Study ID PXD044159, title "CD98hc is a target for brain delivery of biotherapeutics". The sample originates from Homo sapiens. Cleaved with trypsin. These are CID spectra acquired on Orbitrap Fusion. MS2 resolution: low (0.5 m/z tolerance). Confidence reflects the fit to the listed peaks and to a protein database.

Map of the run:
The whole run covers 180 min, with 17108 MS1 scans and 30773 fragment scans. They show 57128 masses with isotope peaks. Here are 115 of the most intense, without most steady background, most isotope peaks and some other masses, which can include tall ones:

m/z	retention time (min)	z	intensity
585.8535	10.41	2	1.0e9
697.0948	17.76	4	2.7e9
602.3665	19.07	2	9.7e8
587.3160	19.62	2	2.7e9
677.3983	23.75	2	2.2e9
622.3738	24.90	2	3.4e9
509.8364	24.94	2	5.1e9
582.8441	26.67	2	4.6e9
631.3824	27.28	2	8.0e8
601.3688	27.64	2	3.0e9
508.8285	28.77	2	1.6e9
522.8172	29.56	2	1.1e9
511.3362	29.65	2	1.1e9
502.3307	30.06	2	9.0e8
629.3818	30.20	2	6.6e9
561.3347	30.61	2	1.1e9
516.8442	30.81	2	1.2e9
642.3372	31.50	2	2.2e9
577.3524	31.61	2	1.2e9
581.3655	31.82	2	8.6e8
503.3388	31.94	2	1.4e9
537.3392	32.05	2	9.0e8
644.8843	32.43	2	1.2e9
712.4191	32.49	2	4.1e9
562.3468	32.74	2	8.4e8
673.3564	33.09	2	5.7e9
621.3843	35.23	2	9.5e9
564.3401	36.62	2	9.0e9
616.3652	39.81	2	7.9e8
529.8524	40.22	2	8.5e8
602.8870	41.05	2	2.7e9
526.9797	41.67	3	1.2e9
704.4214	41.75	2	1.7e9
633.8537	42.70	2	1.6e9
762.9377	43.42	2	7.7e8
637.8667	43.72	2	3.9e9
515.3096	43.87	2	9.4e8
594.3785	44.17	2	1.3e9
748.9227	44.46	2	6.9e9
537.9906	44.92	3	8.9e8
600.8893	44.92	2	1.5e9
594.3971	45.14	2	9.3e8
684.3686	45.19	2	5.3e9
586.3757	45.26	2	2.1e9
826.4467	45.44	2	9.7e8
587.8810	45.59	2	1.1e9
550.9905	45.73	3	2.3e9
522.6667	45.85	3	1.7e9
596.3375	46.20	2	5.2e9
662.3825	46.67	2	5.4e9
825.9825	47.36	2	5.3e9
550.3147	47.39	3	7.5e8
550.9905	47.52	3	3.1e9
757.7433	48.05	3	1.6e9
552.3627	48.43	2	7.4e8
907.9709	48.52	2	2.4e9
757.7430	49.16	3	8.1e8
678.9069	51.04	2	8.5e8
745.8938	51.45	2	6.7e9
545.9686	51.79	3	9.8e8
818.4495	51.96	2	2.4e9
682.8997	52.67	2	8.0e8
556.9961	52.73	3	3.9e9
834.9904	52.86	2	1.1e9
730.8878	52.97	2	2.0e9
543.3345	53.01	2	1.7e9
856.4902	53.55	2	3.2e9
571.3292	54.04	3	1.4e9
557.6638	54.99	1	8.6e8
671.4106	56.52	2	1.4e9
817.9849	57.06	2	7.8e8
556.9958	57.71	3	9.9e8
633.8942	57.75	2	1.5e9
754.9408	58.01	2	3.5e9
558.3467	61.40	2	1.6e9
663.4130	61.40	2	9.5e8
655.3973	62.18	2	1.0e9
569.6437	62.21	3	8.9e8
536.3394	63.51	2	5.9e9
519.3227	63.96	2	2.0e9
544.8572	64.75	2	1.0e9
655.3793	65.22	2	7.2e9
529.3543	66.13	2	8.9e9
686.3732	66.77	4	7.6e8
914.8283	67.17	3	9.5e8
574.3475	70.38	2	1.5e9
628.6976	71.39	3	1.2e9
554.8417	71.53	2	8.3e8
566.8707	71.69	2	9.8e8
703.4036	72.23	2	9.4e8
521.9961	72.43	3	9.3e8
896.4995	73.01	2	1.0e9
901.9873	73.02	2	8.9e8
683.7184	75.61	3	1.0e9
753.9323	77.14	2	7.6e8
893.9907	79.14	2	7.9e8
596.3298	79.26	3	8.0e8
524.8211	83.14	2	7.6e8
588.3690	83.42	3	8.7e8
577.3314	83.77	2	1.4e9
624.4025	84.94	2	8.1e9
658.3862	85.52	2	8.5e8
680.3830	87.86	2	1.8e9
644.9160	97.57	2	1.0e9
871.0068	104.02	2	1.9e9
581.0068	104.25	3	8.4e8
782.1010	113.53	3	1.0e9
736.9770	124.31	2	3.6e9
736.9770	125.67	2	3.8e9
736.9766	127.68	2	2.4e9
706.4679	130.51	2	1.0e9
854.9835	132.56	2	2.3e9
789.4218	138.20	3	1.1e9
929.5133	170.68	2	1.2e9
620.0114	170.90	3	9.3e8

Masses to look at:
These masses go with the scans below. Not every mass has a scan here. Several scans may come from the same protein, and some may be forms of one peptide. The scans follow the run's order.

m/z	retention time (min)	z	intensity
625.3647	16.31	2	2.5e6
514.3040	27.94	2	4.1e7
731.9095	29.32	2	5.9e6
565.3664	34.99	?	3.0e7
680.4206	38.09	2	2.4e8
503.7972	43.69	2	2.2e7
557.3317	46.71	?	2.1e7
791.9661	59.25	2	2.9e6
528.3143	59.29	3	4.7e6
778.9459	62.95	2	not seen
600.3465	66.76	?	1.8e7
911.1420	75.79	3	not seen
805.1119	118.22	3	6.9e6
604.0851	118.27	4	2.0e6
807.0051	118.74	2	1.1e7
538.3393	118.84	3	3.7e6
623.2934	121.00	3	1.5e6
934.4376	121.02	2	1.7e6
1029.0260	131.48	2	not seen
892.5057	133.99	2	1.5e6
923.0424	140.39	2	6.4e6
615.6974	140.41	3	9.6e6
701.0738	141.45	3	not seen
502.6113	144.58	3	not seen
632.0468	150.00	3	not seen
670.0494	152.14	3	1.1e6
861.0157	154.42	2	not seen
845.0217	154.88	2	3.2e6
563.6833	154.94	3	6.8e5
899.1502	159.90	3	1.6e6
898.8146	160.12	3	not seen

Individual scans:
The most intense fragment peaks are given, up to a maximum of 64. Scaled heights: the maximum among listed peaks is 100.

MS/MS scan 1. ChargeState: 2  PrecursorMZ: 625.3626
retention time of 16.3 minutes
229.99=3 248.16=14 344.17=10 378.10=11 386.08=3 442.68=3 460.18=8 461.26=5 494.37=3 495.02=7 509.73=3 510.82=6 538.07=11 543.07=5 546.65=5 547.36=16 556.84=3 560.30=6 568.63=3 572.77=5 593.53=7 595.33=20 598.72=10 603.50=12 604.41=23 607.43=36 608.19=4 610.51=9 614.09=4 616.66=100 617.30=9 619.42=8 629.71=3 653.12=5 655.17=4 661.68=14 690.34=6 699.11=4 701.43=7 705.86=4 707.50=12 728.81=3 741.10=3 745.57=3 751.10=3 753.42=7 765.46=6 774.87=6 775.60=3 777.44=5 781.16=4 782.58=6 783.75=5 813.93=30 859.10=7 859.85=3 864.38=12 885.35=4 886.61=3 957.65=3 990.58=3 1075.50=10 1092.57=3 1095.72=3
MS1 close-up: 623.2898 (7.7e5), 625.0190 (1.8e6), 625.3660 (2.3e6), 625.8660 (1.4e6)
Candidate: (+229.16)-RSSPVYVGR
Conf.: near certain, 99%
Close rivals: none close
Protein: Protein-glutamine gamma-glutamyltransferase 2 (TGM2, P21980)
Marked peaks:
mz,ion
616.66,precursor-H2O++
864.38,y8
1075.50,b8
617.30,precursor-NH3++
460.18,b6++
560.30,b3
690.34,y6
777.44,y7
990.58,a7
386.08,b1

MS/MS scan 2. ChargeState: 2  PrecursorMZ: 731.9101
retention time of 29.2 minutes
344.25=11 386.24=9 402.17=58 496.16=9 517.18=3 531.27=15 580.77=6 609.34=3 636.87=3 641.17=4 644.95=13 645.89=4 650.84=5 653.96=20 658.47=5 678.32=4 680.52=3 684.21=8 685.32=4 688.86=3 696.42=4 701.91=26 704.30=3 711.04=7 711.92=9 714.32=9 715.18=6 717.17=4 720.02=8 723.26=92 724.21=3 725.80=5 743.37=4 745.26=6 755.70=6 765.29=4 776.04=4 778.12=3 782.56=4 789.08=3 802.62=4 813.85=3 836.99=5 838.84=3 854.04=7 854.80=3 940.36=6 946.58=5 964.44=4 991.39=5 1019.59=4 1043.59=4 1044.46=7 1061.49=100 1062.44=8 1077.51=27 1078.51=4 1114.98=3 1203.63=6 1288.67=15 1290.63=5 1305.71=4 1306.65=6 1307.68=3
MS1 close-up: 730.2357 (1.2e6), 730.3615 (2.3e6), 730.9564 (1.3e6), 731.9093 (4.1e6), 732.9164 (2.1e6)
Candidate: (+229.16)-RHYLFDVQR
Conf.: likely, 75%
Close rivals: none close
Protein: ATP synthase peripheral stalk subunit b, mitochondrial (ATP5PB, P24539), if the peptide is right
Marked peaks:
mz,ion
1061.49,b6
723.26,precursor-H2O++
402.17,y3
1077.51,y8
531.27,b6++
1288.67,b8
644.95,b8++
386.24,b1
1062.44,b6 M+1
1044.46,b6-NH3
940.36,y7
946.58,b5
658.47,a3
1043.59,b6-H2O
1078.51,y8 M+1
517.18,y4

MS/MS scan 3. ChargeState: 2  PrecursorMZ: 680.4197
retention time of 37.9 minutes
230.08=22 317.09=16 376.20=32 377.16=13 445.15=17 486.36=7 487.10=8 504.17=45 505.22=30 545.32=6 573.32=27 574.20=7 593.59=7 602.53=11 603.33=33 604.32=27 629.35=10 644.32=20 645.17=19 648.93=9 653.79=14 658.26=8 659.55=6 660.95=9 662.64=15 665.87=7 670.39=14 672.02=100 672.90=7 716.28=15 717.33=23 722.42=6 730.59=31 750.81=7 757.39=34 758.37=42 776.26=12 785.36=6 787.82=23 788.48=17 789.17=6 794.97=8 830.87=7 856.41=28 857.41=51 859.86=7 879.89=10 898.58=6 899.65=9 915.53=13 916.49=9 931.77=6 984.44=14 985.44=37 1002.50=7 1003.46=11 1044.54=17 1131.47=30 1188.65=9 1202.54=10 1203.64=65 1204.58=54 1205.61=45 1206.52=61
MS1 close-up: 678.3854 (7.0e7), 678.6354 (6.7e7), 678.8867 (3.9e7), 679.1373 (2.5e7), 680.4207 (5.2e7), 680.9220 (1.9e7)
Candidate: (+229.16)-SQQALVQK(+229.16)
Conf.: near certain, 99%
Close rivals: none close
Protein: ATP synthase peripheral stalk subunit b, mitochondrial (ATP5PB, P24539)
Marked peaks:
mz,ion
504.17,y2
757.39,b5
603.33,y3
376.20,y1
856.41,b6
573.32,b3
644.32,b4
445.15,b2
317.09,b1
716.28,y4
984.44,b7
915.53,y6
916.49,y6 M+1
486.36,y2-H2O
574.20,b3 M+1
545.32,a3
898.58,y6-NH3

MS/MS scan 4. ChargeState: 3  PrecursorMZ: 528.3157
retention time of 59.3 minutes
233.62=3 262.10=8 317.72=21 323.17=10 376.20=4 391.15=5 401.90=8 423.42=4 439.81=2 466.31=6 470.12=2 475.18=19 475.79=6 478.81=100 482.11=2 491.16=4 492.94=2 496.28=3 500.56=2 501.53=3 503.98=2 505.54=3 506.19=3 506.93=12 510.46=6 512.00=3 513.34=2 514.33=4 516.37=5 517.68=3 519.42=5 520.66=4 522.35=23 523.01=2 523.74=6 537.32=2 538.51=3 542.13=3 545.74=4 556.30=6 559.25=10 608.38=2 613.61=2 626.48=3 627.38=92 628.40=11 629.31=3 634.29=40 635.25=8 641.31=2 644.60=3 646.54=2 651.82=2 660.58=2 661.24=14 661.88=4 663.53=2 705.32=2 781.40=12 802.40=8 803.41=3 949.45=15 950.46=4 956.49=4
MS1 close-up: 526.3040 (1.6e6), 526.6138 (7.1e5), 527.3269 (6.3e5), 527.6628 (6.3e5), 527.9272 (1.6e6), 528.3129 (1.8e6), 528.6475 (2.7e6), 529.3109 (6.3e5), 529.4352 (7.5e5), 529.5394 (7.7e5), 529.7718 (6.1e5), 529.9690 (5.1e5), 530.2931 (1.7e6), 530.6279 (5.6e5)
Candidate: (+229.16)-AAALAPGPAPAPPPR
Conf.: near certain, 99%
Close rivals: none close
Protein: UPF0450 protein C17orf58 (C17orf58, Q2M2W7)
Marked peaks:
mz,ion
478.81,y10++
627.38,b5
634.29,y6
522.35,precursor-H2O+++
317.72,y6++
475.18,b9++
949.45,b9
781.40,b7
628.40,b5 M+1
559.25,b11++
635.25,y6 M+1
802.40,y8
401.90,y8++
523.74,b10++
556.30,b4
391.15,b7++
514.33,y11++
956.49,y10
950.46,b9 M+1
233.62,y4++
803.41,y8 M+1
537.32,y5
439.81,b8++
705.32,y7

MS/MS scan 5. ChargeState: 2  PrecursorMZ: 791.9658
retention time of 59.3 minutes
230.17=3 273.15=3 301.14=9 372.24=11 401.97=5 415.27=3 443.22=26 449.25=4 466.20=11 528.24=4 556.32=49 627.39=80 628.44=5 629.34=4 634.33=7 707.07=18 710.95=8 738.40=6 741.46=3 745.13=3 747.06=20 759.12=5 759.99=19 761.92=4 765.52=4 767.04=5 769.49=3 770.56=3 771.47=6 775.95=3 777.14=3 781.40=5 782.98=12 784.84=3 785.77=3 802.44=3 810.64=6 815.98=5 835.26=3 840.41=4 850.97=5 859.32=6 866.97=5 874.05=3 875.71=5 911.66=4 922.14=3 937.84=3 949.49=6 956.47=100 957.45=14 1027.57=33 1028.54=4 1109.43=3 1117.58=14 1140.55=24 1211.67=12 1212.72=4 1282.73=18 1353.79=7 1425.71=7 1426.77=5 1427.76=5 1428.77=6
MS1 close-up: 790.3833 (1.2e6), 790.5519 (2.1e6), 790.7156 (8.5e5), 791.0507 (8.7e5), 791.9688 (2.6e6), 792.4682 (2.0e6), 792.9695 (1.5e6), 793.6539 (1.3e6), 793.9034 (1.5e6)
The same neutral mass as scan 4, at another charge and at about the same time. Recurring here: scan 4's b4, b5, b7, b9, y6, y8 and y10.
Candidate: (+229.16)-AAALAPGPAPAPPPR
Conf.: near certain, 99%
Close rivals: none close
Protein: UPF0450 protein C17orf58 (C17orf58, Q2M2W7)
Marked peaks:
mz,ion
956.47,y10
627.39,b5
556.32,b4
1027.57,y11
443.22,b3
1140.55,y12
1282.73,y14
957.45,y10 M+1
1117.58,b11
782.98,precursor-H2O++
1211.67,y13
372.24,b2
466.20,y4
301.14,b1
634.33,y6
949.49,b9
781.40,b7
628.44,b5 M+1
449.25,y4-NH3
1212.72,y13 M+1
528.24,a4
273.15,a1
415.27,a3
802.44,y8

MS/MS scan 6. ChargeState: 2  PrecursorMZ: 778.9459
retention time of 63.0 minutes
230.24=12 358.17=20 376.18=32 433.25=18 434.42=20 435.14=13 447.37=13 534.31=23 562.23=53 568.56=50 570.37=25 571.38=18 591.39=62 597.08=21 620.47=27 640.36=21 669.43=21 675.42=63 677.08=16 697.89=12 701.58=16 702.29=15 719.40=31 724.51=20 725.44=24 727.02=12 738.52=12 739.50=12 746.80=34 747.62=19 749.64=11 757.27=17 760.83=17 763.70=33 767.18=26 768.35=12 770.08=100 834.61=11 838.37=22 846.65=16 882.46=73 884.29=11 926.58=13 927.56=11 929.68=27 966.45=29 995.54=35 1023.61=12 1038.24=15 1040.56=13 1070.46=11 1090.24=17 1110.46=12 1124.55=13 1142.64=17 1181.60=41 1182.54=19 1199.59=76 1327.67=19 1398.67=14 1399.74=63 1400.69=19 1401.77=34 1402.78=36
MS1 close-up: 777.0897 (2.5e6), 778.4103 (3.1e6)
Candidate: (+229.16)-QGFIYQGSAK(+229.16)
Conf.: near certain, 99%
Close rivals: none close
Protein: Protein-glutamine gamma-glutamyltransferase 2 (TGM2, P21980)
Marked peaks:
mz,ion
770.08,precursor-H2O++
1199.59,y9
882.46,y6
675.42,b4
591.39,y4
562.23,b3
1181.60,b9
995.54,y7
376.18,y1
719.40,y5
966.45,b6
534.31,y3 or a3
838.37,b5
358.17,b1
1182.54,b9 M+1
1142.64,y8
447.37,y2
1023.61,b7
1110.46,b8

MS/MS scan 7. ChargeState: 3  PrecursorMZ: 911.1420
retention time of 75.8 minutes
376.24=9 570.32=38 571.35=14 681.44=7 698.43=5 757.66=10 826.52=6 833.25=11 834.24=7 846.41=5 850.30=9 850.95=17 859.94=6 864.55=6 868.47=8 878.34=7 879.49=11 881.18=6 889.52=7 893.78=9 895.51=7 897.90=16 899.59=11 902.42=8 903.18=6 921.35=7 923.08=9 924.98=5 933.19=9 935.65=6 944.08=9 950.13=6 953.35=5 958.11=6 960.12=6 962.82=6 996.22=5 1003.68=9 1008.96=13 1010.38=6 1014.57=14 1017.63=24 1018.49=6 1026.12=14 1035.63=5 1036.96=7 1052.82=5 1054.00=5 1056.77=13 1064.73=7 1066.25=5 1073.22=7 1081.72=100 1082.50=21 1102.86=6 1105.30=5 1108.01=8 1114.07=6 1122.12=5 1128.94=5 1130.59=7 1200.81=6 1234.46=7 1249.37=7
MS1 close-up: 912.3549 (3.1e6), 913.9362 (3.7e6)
Candidate: (+229.16)-METTHSFGNPSISVSTQQPPK(+229.16)
Conf.: very likely, 90%
Close rivals: none close
Protein: Lipoma-preferred partner (LPP, Q93052)
Marked peaks:
mz,ion
1081.72,b18++
570.32,y3
1017.63,b17++
571.35,y3 M+1
1014.57,y7
1008.96,b17-NH3++ or b17-H2O++
899.59,y15-H2O++
376.24,y1
850.30,b14-H2O++
1234.46,b9
1200.81,y9
826.52,y5
698.43,y4

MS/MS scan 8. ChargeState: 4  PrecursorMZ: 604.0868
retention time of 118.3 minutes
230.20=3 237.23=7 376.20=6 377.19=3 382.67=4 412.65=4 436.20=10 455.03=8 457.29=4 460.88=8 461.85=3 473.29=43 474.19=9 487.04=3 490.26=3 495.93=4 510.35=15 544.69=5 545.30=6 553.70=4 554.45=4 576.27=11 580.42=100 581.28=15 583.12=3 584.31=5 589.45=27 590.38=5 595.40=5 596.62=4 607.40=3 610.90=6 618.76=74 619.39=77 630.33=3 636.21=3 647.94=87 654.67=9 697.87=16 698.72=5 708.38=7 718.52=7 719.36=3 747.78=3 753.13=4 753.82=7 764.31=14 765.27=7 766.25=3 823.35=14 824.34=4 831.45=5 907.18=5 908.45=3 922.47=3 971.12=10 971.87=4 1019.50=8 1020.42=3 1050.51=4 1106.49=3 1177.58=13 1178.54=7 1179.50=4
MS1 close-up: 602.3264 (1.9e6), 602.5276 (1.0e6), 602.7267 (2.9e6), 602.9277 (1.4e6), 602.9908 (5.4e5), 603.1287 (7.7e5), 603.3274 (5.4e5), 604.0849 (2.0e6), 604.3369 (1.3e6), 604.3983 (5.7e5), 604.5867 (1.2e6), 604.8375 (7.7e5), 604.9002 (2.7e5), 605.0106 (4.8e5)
Candidate: (+229.16)-TYITDPVSAPC(+57.02)APPLQPK(+229.16)
Conf.: near certain, 99%
Close rivals: none close
Protein: Lipoma-preferred partner (LPP, Q93052)
Marked peaks:
mz,ion
580.42,b9-H2O++
618.76,y9++
473.29,y2
589.45,b9++
697.87,y11++
510.35,b7++
823.35,b5
1177.58,b9
971.12,b16++
474.19,y2 M+1
654.67,y10++
708.38,b4
1178.54,b9 M+1
376.20,y1
584.31,y3-NH3
824.34,b5 M+1
607.40,b3
908.45,y6
490.26,y7++
1106.49,b8

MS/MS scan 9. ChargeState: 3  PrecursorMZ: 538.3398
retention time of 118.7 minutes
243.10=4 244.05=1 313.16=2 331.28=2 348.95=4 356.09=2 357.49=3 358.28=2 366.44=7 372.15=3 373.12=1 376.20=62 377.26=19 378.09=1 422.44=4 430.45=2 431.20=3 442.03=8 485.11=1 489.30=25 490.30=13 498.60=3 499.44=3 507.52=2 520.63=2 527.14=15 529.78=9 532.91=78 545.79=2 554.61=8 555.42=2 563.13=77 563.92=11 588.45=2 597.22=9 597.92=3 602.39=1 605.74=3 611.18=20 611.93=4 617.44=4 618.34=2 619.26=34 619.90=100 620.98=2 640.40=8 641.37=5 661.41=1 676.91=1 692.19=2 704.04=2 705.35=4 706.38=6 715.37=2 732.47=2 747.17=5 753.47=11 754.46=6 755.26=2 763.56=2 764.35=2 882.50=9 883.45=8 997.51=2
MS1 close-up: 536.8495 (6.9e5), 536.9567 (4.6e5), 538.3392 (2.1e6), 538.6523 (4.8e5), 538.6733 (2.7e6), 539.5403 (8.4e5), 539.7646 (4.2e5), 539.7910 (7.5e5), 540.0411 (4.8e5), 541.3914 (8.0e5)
Candidate: (+229.16)-SLPLLENQIK(+229.16)
Conf.: near certain, 99%
Close rivals: none close
Protein: Interferon-induced GTP-binding protein Mx1 (MX1, P20591)
Marked peaks:
mz,ion
563.13,b8++
376.20,y1
619.26,b9++
489.30,y2
753.47,b5
882.50,b6
640.40,b4
754.46,b5 M+1
617.44,y3

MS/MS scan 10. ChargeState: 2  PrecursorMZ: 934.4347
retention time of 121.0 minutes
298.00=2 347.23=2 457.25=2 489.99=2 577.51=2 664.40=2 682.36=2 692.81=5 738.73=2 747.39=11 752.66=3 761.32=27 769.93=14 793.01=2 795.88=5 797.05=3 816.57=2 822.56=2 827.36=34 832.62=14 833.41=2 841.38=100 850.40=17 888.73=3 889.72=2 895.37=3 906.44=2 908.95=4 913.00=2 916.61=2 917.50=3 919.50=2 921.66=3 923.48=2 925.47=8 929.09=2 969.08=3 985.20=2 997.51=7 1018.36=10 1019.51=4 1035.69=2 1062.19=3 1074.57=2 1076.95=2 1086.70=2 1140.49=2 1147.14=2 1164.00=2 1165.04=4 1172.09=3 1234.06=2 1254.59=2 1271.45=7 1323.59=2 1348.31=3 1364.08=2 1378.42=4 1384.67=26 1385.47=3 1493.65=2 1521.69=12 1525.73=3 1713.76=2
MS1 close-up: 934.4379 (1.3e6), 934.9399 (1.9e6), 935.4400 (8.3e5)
Candidate: (+229.16)-LFSSADFC(+57.02)NLHC(+57.02)PA
Conf.: near certain, 99%
Close rivals: none close
Protein: Solute carrier family 52, riboflavin transporter, member 3 (SLC52A3, Q9NQ40)
Marked peaks:
mz,ion
841.38,b12++
761.32,b11++
1384.67,b10
850.40,b6
1521.69,b11
1018.36,y8
925.47,precursor-H2O++
997.51,b7
1271.45,b9
1378.42,y12
1019.51,y8 M+1
1385.47,b10 M+1
347.23,y3

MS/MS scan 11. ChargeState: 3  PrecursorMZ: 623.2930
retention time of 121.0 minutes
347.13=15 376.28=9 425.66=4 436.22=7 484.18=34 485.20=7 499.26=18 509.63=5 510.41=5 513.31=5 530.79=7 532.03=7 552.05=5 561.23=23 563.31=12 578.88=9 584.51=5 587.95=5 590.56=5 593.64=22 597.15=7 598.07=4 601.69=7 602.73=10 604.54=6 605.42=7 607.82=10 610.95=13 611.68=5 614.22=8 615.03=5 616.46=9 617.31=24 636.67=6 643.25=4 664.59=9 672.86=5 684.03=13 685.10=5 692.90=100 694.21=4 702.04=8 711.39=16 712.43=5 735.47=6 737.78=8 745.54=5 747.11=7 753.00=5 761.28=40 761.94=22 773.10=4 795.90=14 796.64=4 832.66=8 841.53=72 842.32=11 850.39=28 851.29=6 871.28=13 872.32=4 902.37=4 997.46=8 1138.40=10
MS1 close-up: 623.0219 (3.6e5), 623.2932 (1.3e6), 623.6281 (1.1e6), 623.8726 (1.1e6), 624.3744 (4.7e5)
The same neutral mass as scan 10, at another charge and at about the same time. Shared peaks include scan 10's b6, b7, b11++, b12++ and y3.
Candidate: (+229.16)-LFSSADFC(+57.02)NLHC(+57.02)PA
Conf.: near certain, 99%
Close rivals: none close
Protein: Solute carrier family 52, riboflavin transporter, member 3 (SLC52A3, Q9NQ40)
Marked peaks:
mz,ion
692.90,b10++
841.53,b12++
761.28,b11++
484.18,y4
850.39,b6
617.31,precursor-H2O+++
499.26,b7++
711.39,y6
347.13,y3
684.03,b10-H2O++
871.28,y7
602.73,y10++
664.59,b4
997.46,b7
597.15,y5
485.20,y4 M+1
436.22,y7++
851.29,b6 M+1
735.47,b5
712.43,y6 M+1
872.32,y7 M+1

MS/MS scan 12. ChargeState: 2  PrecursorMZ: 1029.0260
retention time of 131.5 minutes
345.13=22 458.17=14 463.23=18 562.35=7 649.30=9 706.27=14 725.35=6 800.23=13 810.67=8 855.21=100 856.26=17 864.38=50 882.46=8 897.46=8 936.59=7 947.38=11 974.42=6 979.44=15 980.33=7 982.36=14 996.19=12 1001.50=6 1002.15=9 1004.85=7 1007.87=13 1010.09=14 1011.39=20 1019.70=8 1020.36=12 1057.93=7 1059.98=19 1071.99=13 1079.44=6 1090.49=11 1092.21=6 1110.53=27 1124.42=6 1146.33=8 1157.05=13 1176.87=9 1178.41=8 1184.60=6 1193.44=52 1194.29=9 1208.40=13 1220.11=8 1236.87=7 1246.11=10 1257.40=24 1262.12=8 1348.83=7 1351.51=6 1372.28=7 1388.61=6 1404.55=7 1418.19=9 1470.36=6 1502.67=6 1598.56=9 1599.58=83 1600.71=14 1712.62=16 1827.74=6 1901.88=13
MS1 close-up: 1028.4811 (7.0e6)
Candidate: (+229.16)-DIPNMFMDSAGSVSK(+229.16)
Conf.: near certain, 99%
Close rivals: none close
Protein: Erlin-2 (ERLIN2, O94905)
Marked peaks:
mz,ion
1599.58,y13
1193.44,b8
864.38,y7
1110.53,y9
1257.40,y10
345.13,b1
463.23,y2
1712.62,y14
979.44,y8
706.27,y5
458.17,b2
1600.71,y13 M+1
800.23,b5 or y13++
947.38,b6
649.30,y4
1194.29,b8 M+1
1019.70,precursor-H2O++
980.33,y8 M+1
562.35,y3
1351.51,b10
1388.61,y11
1502.67,y12

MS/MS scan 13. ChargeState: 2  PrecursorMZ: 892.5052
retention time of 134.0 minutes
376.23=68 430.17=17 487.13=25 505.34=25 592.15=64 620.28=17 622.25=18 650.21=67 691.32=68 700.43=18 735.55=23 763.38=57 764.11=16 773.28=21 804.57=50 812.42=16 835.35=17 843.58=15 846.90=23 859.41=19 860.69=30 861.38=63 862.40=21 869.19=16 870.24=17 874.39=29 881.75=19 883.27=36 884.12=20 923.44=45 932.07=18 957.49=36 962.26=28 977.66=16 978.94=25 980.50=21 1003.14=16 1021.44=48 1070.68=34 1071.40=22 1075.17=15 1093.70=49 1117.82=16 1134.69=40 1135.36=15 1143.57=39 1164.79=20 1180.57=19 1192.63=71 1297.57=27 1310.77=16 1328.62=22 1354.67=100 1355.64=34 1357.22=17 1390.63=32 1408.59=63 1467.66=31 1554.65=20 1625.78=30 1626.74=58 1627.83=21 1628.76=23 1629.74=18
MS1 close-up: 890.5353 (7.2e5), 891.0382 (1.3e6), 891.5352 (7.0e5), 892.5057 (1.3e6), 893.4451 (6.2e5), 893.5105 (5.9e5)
Candidate: (+229.16)-SLGYLC(+57.02)GLVSEK(+229.16)
Conf.: near certain, 99%
Close rivals: none close
Protein: Trafficking protein particle complex subunit 10 (TRAPPC10, P48553)
Marked peaks:
mz,ion
1354.67,y10
1192.63,b9
376.23,y1
691.32,y4
650.21,b4
592.15,y3
861.38,y6
1408.59,b11
763.38,b5
804.57,y5
1093.70,b8
1021.44,y7
923.44,b6
1134.69,y8
883.27,precursor-H2O++
1355.64,y10 M+1
1390.63,b11-H2O
1467.66,y11
1297.57,y9
487.13,b3
505.34,y2
862.40,y6 M+1
980.50,b7
622.25,a4
430.17,b2

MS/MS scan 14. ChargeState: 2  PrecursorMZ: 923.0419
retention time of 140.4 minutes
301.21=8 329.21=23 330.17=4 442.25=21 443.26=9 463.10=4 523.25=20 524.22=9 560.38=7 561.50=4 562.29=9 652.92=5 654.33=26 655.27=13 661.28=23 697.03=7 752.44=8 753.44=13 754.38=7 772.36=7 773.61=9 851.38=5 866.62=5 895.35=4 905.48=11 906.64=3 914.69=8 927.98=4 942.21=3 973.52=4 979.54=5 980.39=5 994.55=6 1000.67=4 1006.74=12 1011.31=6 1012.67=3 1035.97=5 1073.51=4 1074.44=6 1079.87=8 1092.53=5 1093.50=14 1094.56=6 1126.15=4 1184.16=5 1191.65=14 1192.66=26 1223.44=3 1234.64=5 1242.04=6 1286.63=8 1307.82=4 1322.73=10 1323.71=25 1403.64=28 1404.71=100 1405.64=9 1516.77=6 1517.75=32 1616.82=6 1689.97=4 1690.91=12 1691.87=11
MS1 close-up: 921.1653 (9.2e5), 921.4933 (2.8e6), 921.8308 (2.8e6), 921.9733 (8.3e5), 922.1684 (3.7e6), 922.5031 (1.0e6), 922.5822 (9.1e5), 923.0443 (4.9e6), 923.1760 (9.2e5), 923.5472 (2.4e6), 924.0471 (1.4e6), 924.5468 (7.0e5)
Candidate: (+229.16)-VLPDVLQVSAAPPGPR
Conf.: near certain, 99%
Close rivals: none close
Protein: Immunoglobulin superfamily member 8 (IGSF8, Q969P0)
Marked peaks:
mz,ion
1403.64,y14
654.33,b4
329.21,b1 or y3
442.25,b2
523.25,y5
1191.65,y12
1093.50,b8
753.44,b5
655.27,b4 M+1
1322.73,b11
752.44,y8
301.21,a1
754.38,b5 M+1
1094.56,b8 M+1
994.55,b7
979.54,y10
851.38,y9
866.62,b6
1092.53,y11
1234.64,b10-NH3

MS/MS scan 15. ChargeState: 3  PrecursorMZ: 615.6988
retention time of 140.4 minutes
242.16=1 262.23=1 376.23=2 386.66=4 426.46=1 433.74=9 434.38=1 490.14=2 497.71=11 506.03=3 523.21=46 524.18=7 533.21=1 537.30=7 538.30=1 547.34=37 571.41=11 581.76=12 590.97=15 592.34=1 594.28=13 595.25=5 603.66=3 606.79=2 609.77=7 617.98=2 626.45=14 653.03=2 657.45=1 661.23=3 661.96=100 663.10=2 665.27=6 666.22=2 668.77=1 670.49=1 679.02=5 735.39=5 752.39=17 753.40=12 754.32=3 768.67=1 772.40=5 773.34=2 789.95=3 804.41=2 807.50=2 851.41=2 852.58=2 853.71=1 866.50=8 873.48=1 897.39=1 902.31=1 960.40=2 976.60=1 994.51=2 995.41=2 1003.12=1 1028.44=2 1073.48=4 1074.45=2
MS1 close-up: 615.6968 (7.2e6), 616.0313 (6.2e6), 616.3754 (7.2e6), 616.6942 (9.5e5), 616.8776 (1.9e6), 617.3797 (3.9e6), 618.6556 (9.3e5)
Same neutral mass as scan 14, at another charge and at about the same time. Shared peaks include scan 14's b6, b7, y5, y8 and y9.
Candidate: (+229.16)-VLPDVLQVSAAPPGPR
Conf.: near certain, 99%
Close rivals: none close
Protein: Immunoglobulin superfamily member 8 (IGSF8, Q969P0)
Marked peaks:
mz,ion
661.96,b11++
523.21,y5
752.39,y8
590.97,b9++
626.45,b10++
594.28,y6
581.76,b9-H2O++
497.71,b7++
433.74,b6++
866.50,b6
524.18,y5 M+1
609.77,precursor-H2O+++
665.27,y7
595.25,y6 M+1
851.41,y9
994.51,b7
995.41,b7 M+1
852.58,y9 M+1
666.22,y7 M+1

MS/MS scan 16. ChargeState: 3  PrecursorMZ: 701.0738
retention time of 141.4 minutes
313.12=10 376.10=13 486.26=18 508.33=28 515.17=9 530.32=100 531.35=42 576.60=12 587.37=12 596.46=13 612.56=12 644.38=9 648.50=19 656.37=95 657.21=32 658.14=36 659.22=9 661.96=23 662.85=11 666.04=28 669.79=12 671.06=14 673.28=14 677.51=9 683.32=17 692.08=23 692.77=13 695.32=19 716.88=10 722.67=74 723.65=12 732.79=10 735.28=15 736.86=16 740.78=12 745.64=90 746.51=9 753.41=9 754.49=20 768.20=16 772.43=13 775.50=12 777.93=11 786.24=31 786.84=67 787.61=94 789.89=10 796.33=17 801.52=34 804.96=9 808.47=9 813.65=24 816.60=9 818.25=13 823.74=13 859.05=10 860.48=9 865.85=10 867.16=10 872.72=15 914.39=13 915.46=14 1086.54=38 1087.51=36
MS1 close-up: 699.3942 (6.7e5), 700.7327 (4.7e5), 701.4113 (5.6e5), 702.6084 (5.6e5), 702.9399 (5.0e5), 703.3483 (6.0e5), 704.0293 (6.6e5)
Candidate: (+229.16)-ASAQTLLGDPFLQPGK(+229.16)
Conf.: very likely, 90%
Close rivals: none close
Protein: Mitogen-activated protein kinase kinase kinase 6 (MAP3K6, O95382)
Marked peaks:
mz,ion
530.32,y3
722.67,b12++
786.84,b13++
531.35,y3 M+1
1086.54,b9
658.14,y4
801.52,b6
666.04,b11++
695.32,precursor-H2O+++
486.26,b8++
914.39,b7
376.10,y1
587.37,b4
753.41,y5-H2O
659.22,y4 M+1

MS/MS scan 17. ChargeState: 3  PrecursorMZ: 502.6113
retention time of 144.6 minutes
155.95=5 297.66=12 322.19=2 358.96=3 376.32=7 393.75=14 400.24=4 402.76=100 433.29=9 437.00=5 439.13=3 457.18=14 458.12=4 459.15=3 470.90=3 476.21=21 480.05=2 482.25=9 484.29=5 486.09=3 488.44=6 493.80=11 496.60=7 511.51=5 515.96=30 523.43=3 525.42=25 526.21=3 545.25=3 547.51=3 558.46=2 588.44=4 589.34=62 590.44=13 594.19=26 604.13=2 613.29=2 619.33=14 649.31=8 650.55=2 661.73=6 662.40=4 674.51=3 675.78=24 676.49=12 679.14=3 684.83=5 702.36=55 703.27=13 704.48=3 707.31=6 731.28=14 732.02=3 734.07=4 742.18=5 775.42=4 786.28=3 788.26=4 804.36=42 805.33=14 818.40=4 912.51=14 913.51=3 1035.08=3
Candidate: (+229.16)-MDLLPLHMGLH
Conf.: near certain, 99%
Close rivals: none close
Protein: Protein-glutamine gamma-glutamyltransferase 2 (TGM2, P21980)
Marked peaks:
mz,ion
402.76,y7++
589.34,b3
702.36,b4
804.36,y7
515.96,y9++
594.19,y5
525.42,b7++
675.78,b10++
476.21,b2
805.33,y7 M+1
457.18,y4
619.33,b9++
912.51,b6
590.44,b3 M+1
703.27,b4 M+1
297.66,y5++
707.31,y6
155.95,y1
400.24,b5++
439.13,y4-H2O
913.51,b6 M+1

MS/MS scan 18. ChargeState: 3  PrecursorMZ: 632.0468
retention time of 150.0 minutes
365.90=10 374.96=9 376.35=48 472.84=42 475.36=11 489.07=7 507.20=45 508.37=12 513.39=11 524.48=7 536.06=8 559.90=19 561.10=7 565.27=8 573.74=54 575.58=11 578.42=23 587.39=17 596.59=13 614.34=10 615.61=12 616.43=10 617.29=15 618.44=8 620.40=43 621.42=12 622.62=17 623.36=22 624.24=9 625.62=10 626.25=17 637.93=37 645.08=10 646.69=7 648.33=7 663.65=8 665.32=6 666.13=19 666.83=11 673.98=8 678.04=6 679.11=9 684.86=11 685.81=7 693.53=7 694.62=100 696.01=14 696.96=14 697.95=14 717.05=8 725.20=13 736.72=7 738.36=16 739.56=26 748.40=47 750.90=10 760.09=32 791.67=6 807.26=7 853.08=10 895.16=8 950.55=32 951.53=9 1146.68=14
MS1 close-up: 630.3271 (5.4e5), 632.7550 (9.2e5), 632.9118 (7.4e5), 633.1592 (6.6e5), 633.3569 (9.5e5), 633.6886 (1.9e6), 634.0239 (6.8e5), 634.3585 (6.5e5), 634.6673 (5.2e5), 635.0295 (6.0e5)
Candidate: (+229.16)-GLLPEPNPVQIMK(+229.16)
Conf.: near certain, 99%
Close rivals: none close
Protein: Ribonucleoprotein PTB-binding 2 (RAVER2, Q9HCJ3)
Marked peaks:
mz,ion
694.62,b11++
573.74,b9++
376.35,y1
748.40,y4
507.20,y2
620.40,y3
472.84,y6++
637.93,b10++
950.55,b7
760.09,b12++
578.42,y8++
626.25,precursor-H2O+++
1146.68,b9
621.42,y3 M+1
508.37,y2 M+1
513.39,b3
750.90,b12-H2O++
374.96,y4++
951.53,b7 M+1
524.48,b8++

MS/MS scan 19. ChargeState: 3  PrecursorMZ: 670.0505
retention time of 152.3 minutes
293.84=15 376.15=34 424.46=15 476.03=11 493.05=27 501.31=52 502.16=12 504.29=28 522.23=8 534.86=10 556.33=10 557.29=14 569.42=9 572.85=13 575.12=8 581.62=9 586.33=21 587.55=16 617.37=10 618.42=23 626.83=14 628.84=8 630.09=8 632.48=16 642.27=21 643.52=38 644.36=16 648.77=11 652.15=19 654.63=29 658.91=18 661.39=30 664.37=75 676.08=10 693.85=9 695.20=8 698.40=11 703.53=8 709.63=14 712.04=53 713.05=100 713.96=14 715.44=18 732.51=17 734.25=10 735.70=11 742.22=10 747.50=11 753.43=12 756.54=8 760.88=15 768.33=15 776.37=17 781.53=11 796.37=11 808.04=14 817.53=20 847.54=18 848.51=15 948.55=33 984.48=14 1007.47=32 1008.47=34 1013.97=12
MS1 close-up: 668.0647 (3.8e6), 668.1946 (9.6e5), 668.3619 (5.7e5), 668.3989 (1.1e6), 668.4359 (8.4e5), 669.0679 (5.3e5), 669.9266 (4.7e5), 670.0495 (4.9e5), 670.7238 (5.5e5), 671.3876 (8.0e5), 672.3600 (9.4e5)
Candidate: (+229.16)-EVIYIC(+57.02)PFNGPIK(+229.16)
Conf.: near certain, 99%
Close rivals: none close
Protein: Myotubularin (MTM1, Q13496)
Marked peaks:
mz,ion
664.37,precursor-H2O+++
712.04,b10++
501.31,y7++
643.52,y4
376.15,y1
1007.47,b6
504.29,b6++
586.33,y3
847.54,b5
644.36,y4 M+1
293.84,y3++
808.04,b12-H2O++
734.25,b4
581.62,y8++
628.84,y9-H2O++

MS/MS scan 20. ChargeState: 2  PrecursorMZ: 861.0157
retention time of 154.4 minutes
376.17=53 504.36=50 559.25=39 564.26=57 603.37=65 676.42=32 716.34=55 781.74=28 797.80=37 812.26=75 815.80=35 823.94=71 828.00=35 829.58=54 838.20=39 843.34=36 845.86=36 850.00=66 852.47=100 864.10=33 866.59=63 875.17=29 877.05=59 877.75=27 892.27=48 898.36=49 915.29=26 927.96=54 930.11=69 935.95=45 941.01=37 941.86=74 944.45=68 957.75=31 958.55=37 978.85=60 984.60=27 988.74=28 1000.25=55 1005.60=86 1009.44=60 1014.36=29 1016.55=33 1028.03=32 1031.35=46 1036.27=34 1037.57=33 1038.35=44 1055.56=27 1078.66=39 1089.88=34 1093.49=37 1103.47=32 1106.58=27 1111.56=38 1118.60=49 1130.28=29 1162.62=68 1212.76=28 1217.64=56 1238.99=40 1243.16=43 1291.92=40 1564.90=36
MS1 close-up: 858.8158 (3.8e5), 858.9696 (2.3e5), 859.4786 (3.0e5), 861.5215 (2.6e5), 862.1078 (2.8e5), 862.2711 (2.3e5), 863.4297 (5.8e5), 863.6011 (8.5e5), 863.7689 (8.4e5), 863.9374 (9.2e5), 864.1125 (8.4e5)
Candidate: (+229.16)-SIEGFEILVQK(+229.16)
Conf.: near certain, 99%
Close rivals: none close
Protein: Myotubularin (MTM1, Q13496)
Marked peaks:
mz,ion
1005.60,b7
1162.62,y8
603.37,y3
1217.64,b9
716.34,y4
829.58,y5
376.17,y1
504.36,y2
1118.60,b8
892.27,b6
1291.92,y9
559.25,b3
958.55,y6

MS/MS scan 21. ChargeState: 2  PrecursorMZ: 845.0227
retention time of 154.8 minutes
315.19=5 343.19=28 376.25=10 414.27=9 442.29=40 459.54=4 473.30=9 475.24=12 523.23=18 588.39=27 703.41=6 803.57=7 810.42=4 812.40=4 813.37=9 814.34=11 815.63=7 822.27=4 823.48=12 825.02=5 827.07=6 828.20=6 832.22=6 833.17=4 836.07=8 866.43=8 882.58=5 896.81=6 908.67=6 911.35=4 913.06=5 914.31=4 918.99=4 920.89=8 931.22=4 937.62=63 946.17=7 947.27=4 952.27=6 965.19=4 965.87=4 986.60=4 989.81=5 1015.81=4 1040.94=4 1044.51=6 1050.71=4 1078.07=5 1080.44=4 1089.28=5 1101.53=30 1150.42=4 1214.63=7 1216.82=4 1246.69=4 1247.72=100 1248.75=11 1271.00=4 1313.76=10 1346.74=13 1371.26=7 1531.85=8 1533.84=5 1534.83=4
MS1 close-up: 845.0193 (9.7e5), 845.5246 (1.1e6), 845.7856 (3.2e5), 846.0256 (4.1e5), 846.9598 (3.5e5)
Candidate: (+229.16)-LVPNAVYDIVK(+229.16)
Conf.: near certain, 99%
Close rivals: none close
Protein: Erlin-2 (ERLIN2, O94905)
Marked peaks:
mz,ion
1247.72,y9
442.29,b2
1101.53,b8
343.19,b1
588.39,y3
1346.74,y10
475.24,y2
823.48,b6
1248.75,y9 M+1
1313.76,b10
376.25,y1
414.27,a2
866.43,y5
836.07,precursor-H2O++
1214.63,b9
703.41,y4
315.19,a1
986.60,b7

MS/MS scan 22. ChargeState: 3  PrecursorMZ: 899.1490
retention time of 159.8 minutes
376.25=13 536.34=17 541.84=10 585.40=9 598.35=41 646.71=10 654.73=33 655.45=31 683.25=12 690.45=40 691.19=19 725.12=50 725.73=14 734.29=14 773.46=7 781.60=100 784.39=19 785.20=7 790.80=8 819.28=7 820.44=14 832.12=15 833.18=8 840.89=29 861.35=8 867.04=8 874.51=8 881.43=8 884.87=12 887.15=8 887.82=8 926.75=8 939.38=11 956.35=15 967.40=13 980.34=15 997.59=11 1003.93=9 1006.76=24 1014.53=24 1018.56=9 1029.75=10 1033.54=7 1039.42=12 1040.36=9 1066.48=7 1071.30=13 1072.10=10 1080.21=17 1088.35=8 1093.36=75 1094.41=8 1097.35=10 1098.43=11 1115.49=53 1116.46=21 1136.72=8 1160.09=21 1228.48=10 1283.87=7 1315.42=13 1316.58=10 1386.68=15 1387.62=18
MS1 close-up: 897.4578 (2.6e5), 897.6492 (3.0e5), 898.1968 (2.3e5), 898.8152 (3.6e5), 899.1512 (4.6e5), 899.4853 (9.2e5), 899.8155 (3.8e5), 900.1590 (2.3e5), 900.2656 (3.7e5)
Candidate: (+229.16)-VIHLQFNNIASITDDTFC(+57.02)K(+229.16) selected as M+1
Conf.: very likely, 90%
Close rivals: none close
Protein: Mimecan (OGN, P20774)
Marked peaks:
mz,ion
781.60,b12-H2O++
1115.49,y7
725.12,b11-H2O++
598.35,b8++
690.45,b10++
654.73,b9++
840.89,b13++
1006.76,b16++
1014.53,y6
1116.46,y7 M+1
1160.09,b18++
784.39,y4
1080.21,b17++
536.34,y2
832.12,b13-H2O++
1386.68,y10
820.44,b5
376.25,y1
1071.30,b17-H2O++
683.25,y3
997.59,b16-H2O++
1228.48,y8
881.43,y5-H2O
785.20,y4 M+1

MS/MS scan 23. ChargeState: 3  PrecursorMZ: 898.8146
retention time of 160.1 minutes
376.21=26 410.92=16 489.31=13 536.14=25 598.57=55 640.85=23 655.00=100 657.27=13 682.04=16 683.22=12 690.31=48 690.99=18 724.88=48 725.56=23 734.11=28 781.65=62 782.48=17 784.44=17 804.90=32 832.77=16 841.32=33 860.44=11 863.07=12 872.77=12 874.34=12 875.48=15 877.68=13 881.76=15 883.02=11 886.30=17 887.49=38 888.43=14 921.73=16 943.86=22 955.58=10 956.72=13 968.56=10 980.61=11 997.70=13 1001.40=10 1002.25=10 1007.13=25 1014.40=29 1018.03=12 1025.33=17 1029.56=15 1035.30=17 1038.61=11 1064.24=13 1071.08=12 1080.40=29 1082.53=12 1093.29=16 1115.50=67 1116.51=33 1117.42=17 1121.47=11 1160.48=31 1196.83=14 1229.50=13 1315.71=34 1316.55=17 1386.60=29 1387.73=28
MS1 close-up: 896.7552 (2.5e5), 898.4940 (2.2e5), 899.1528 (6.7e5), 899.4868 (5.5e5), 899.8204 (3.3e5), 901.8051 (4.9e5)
Candidate: (+229.16)-VIHLQFNNIASITDDTFC(+57.02)K(+229.16)
Conf.: near certain, 99%
Close rivals: none close
Protein: Mimecan (OGN, P20774)
Marked peaks:
mz,ion
655.00,b9++
1115.50,y7
781.65,b12-H2O++
598.57,b8++
724.88,b11-H2O++
690.31,b10++
1315.71,y9
1116.51,y7 M+1
841.32,b13++
1160.48,b18++
1386.60,y10
1014.40,y6
1387.73,y10 M+1
734.11,b11++
376.21,y1
536.14,y2
1316.55,y9 M+1
784.44,y4
410.92,b5++
997.70,b16-H2O++
1071.08,b17-H2O++

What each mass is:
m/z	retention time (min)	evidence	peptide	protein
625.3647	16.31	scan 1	(+229.16)-RSSPVYVGR	TGM2
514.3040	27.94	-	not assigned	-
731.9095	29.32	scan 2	(+229.16)-RHYLFDVQR (uncertain)	ATP5PB, if the peptide is right
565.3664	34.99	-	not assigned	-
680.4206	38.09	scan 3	(+229.16)-SQQALVQK(+229.16)	ATP5PB
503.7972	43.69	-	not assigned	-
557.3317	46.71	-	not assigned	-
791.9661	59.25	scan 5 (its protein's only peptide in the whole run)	(+229.16)-AAALAPGPAPAPPPR	C17orf58 (rests on one peptide)
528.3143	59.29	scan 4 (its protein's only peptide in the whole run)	(+229.16)-AAALAPGPAPAPPPR	C17orf58 (rests on one peptide)
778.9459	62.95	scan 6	(+229.16)-QGFIYQGSAK(+229.16)	TGM2
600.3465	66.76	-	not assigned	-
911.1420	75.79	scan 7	(+229.16)-METTHSFGNPSISVSTQQPPK(+229.16)	LPP
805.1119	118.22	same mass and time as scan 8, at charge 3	(+229.16)-TYITDPVSAPC(+57.02)APPLQPK(+229.16)	LPP
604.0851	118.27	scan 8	(+229.16)-TYITDPVSAPC(+57.02)APPLQPK(+229.16)	LPP
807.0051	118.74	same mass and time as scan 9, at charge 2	(+229.16)-SLPLLENQIK(+229.16)	MX1
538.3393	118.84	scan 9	(+229.16)-SLPLLENQIK(+229.16)	MX1
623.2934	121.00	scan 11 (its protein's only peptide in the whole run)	(+229.16)-LFSSADFC(+57.02)NLHC(+57.02)PA	SLC52A3 (rests on one peptide)
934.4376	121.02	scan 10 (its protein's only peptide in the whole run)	(+229.16)-LFSSADFC(+57.02)NLHC(+57.02)PA	SLC52A3 (rests on one peptide)
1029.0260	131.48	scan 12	(+229.16)-DIPNMFMDSAGSVSK(+229.16)	ERLIN2
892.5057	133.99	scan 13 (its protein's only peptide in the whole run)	(+229.16)-SLGYLC(+57.02)GLVSEK(+229.16)	TRAPPC10 (rests on one peptide)
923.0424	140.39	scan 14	(+229.16)-VLPDVLQVSAAPPGPR	IGSF8
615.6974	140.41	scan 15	(+229.16)-VLPDVLQVSAAPPGPR	IGSF8
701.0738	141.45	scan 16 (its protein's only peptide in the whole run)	(+229.16)-ASAQTLLGDPFLQPGK(+229.16)	MAP3K6 (rests on one peptide)
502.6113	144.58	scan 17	(+229.16)-MDLLPLHMGLH	TGM2
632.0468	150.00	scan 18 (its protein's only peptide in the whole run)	(+229.16)-GLLPEPNPVQIMK(+229.16)	RAVER2 (rests on one peptide)
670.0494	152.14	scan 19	(+229.16)-EVIYIC(+57.02)PFNGPIK(+229.16)	MTM1
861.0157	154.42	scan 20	(+229.16)-SIEGFEILVQK(+229.16)	MTM1
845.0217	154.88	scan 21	(+229.16)-LVPNAVYDIVK(+229.16)	ERLIN2
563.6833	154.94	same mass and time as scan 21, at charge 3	(+229.16)-LVPNAVYDIVK(+229.16)	ERLIN2
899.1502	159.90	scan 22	(+229.16)-VIHLQFNNIASITDDTFC(+57.02)K(+229.16) selected as M+1	OGN
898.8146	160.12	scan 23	(+229.16)-VIHLQFNNIASITDDTFC(+57.02)K(+229.16)	OGN

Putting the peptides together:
- Scans 1, 6 and 17: 3 peptides of Protein-glutamine gamma-glutamyltransferase 2 (TGM2, P21980). These scans cover residues 164-173, 214-222 and 652-662 of its 687 residues.
- Scans 7 and 8: 2 peptides of Lipoma-preferred partner (LPP, Q93052). These scans cover residues 23-43 and 354-371 of its 612 residues.
- Scans 12 and 21: 2 peptides of Erlin-2 (ERLIN2, O94905). These scans cover residues 95-105 and 300-314 of its 339 residues.
- Scans 19 and 20: 2 peptides of Myotubularin (MTM1, Q13496). These scans cover residues 48-60 and 399-409 of its 603 residues.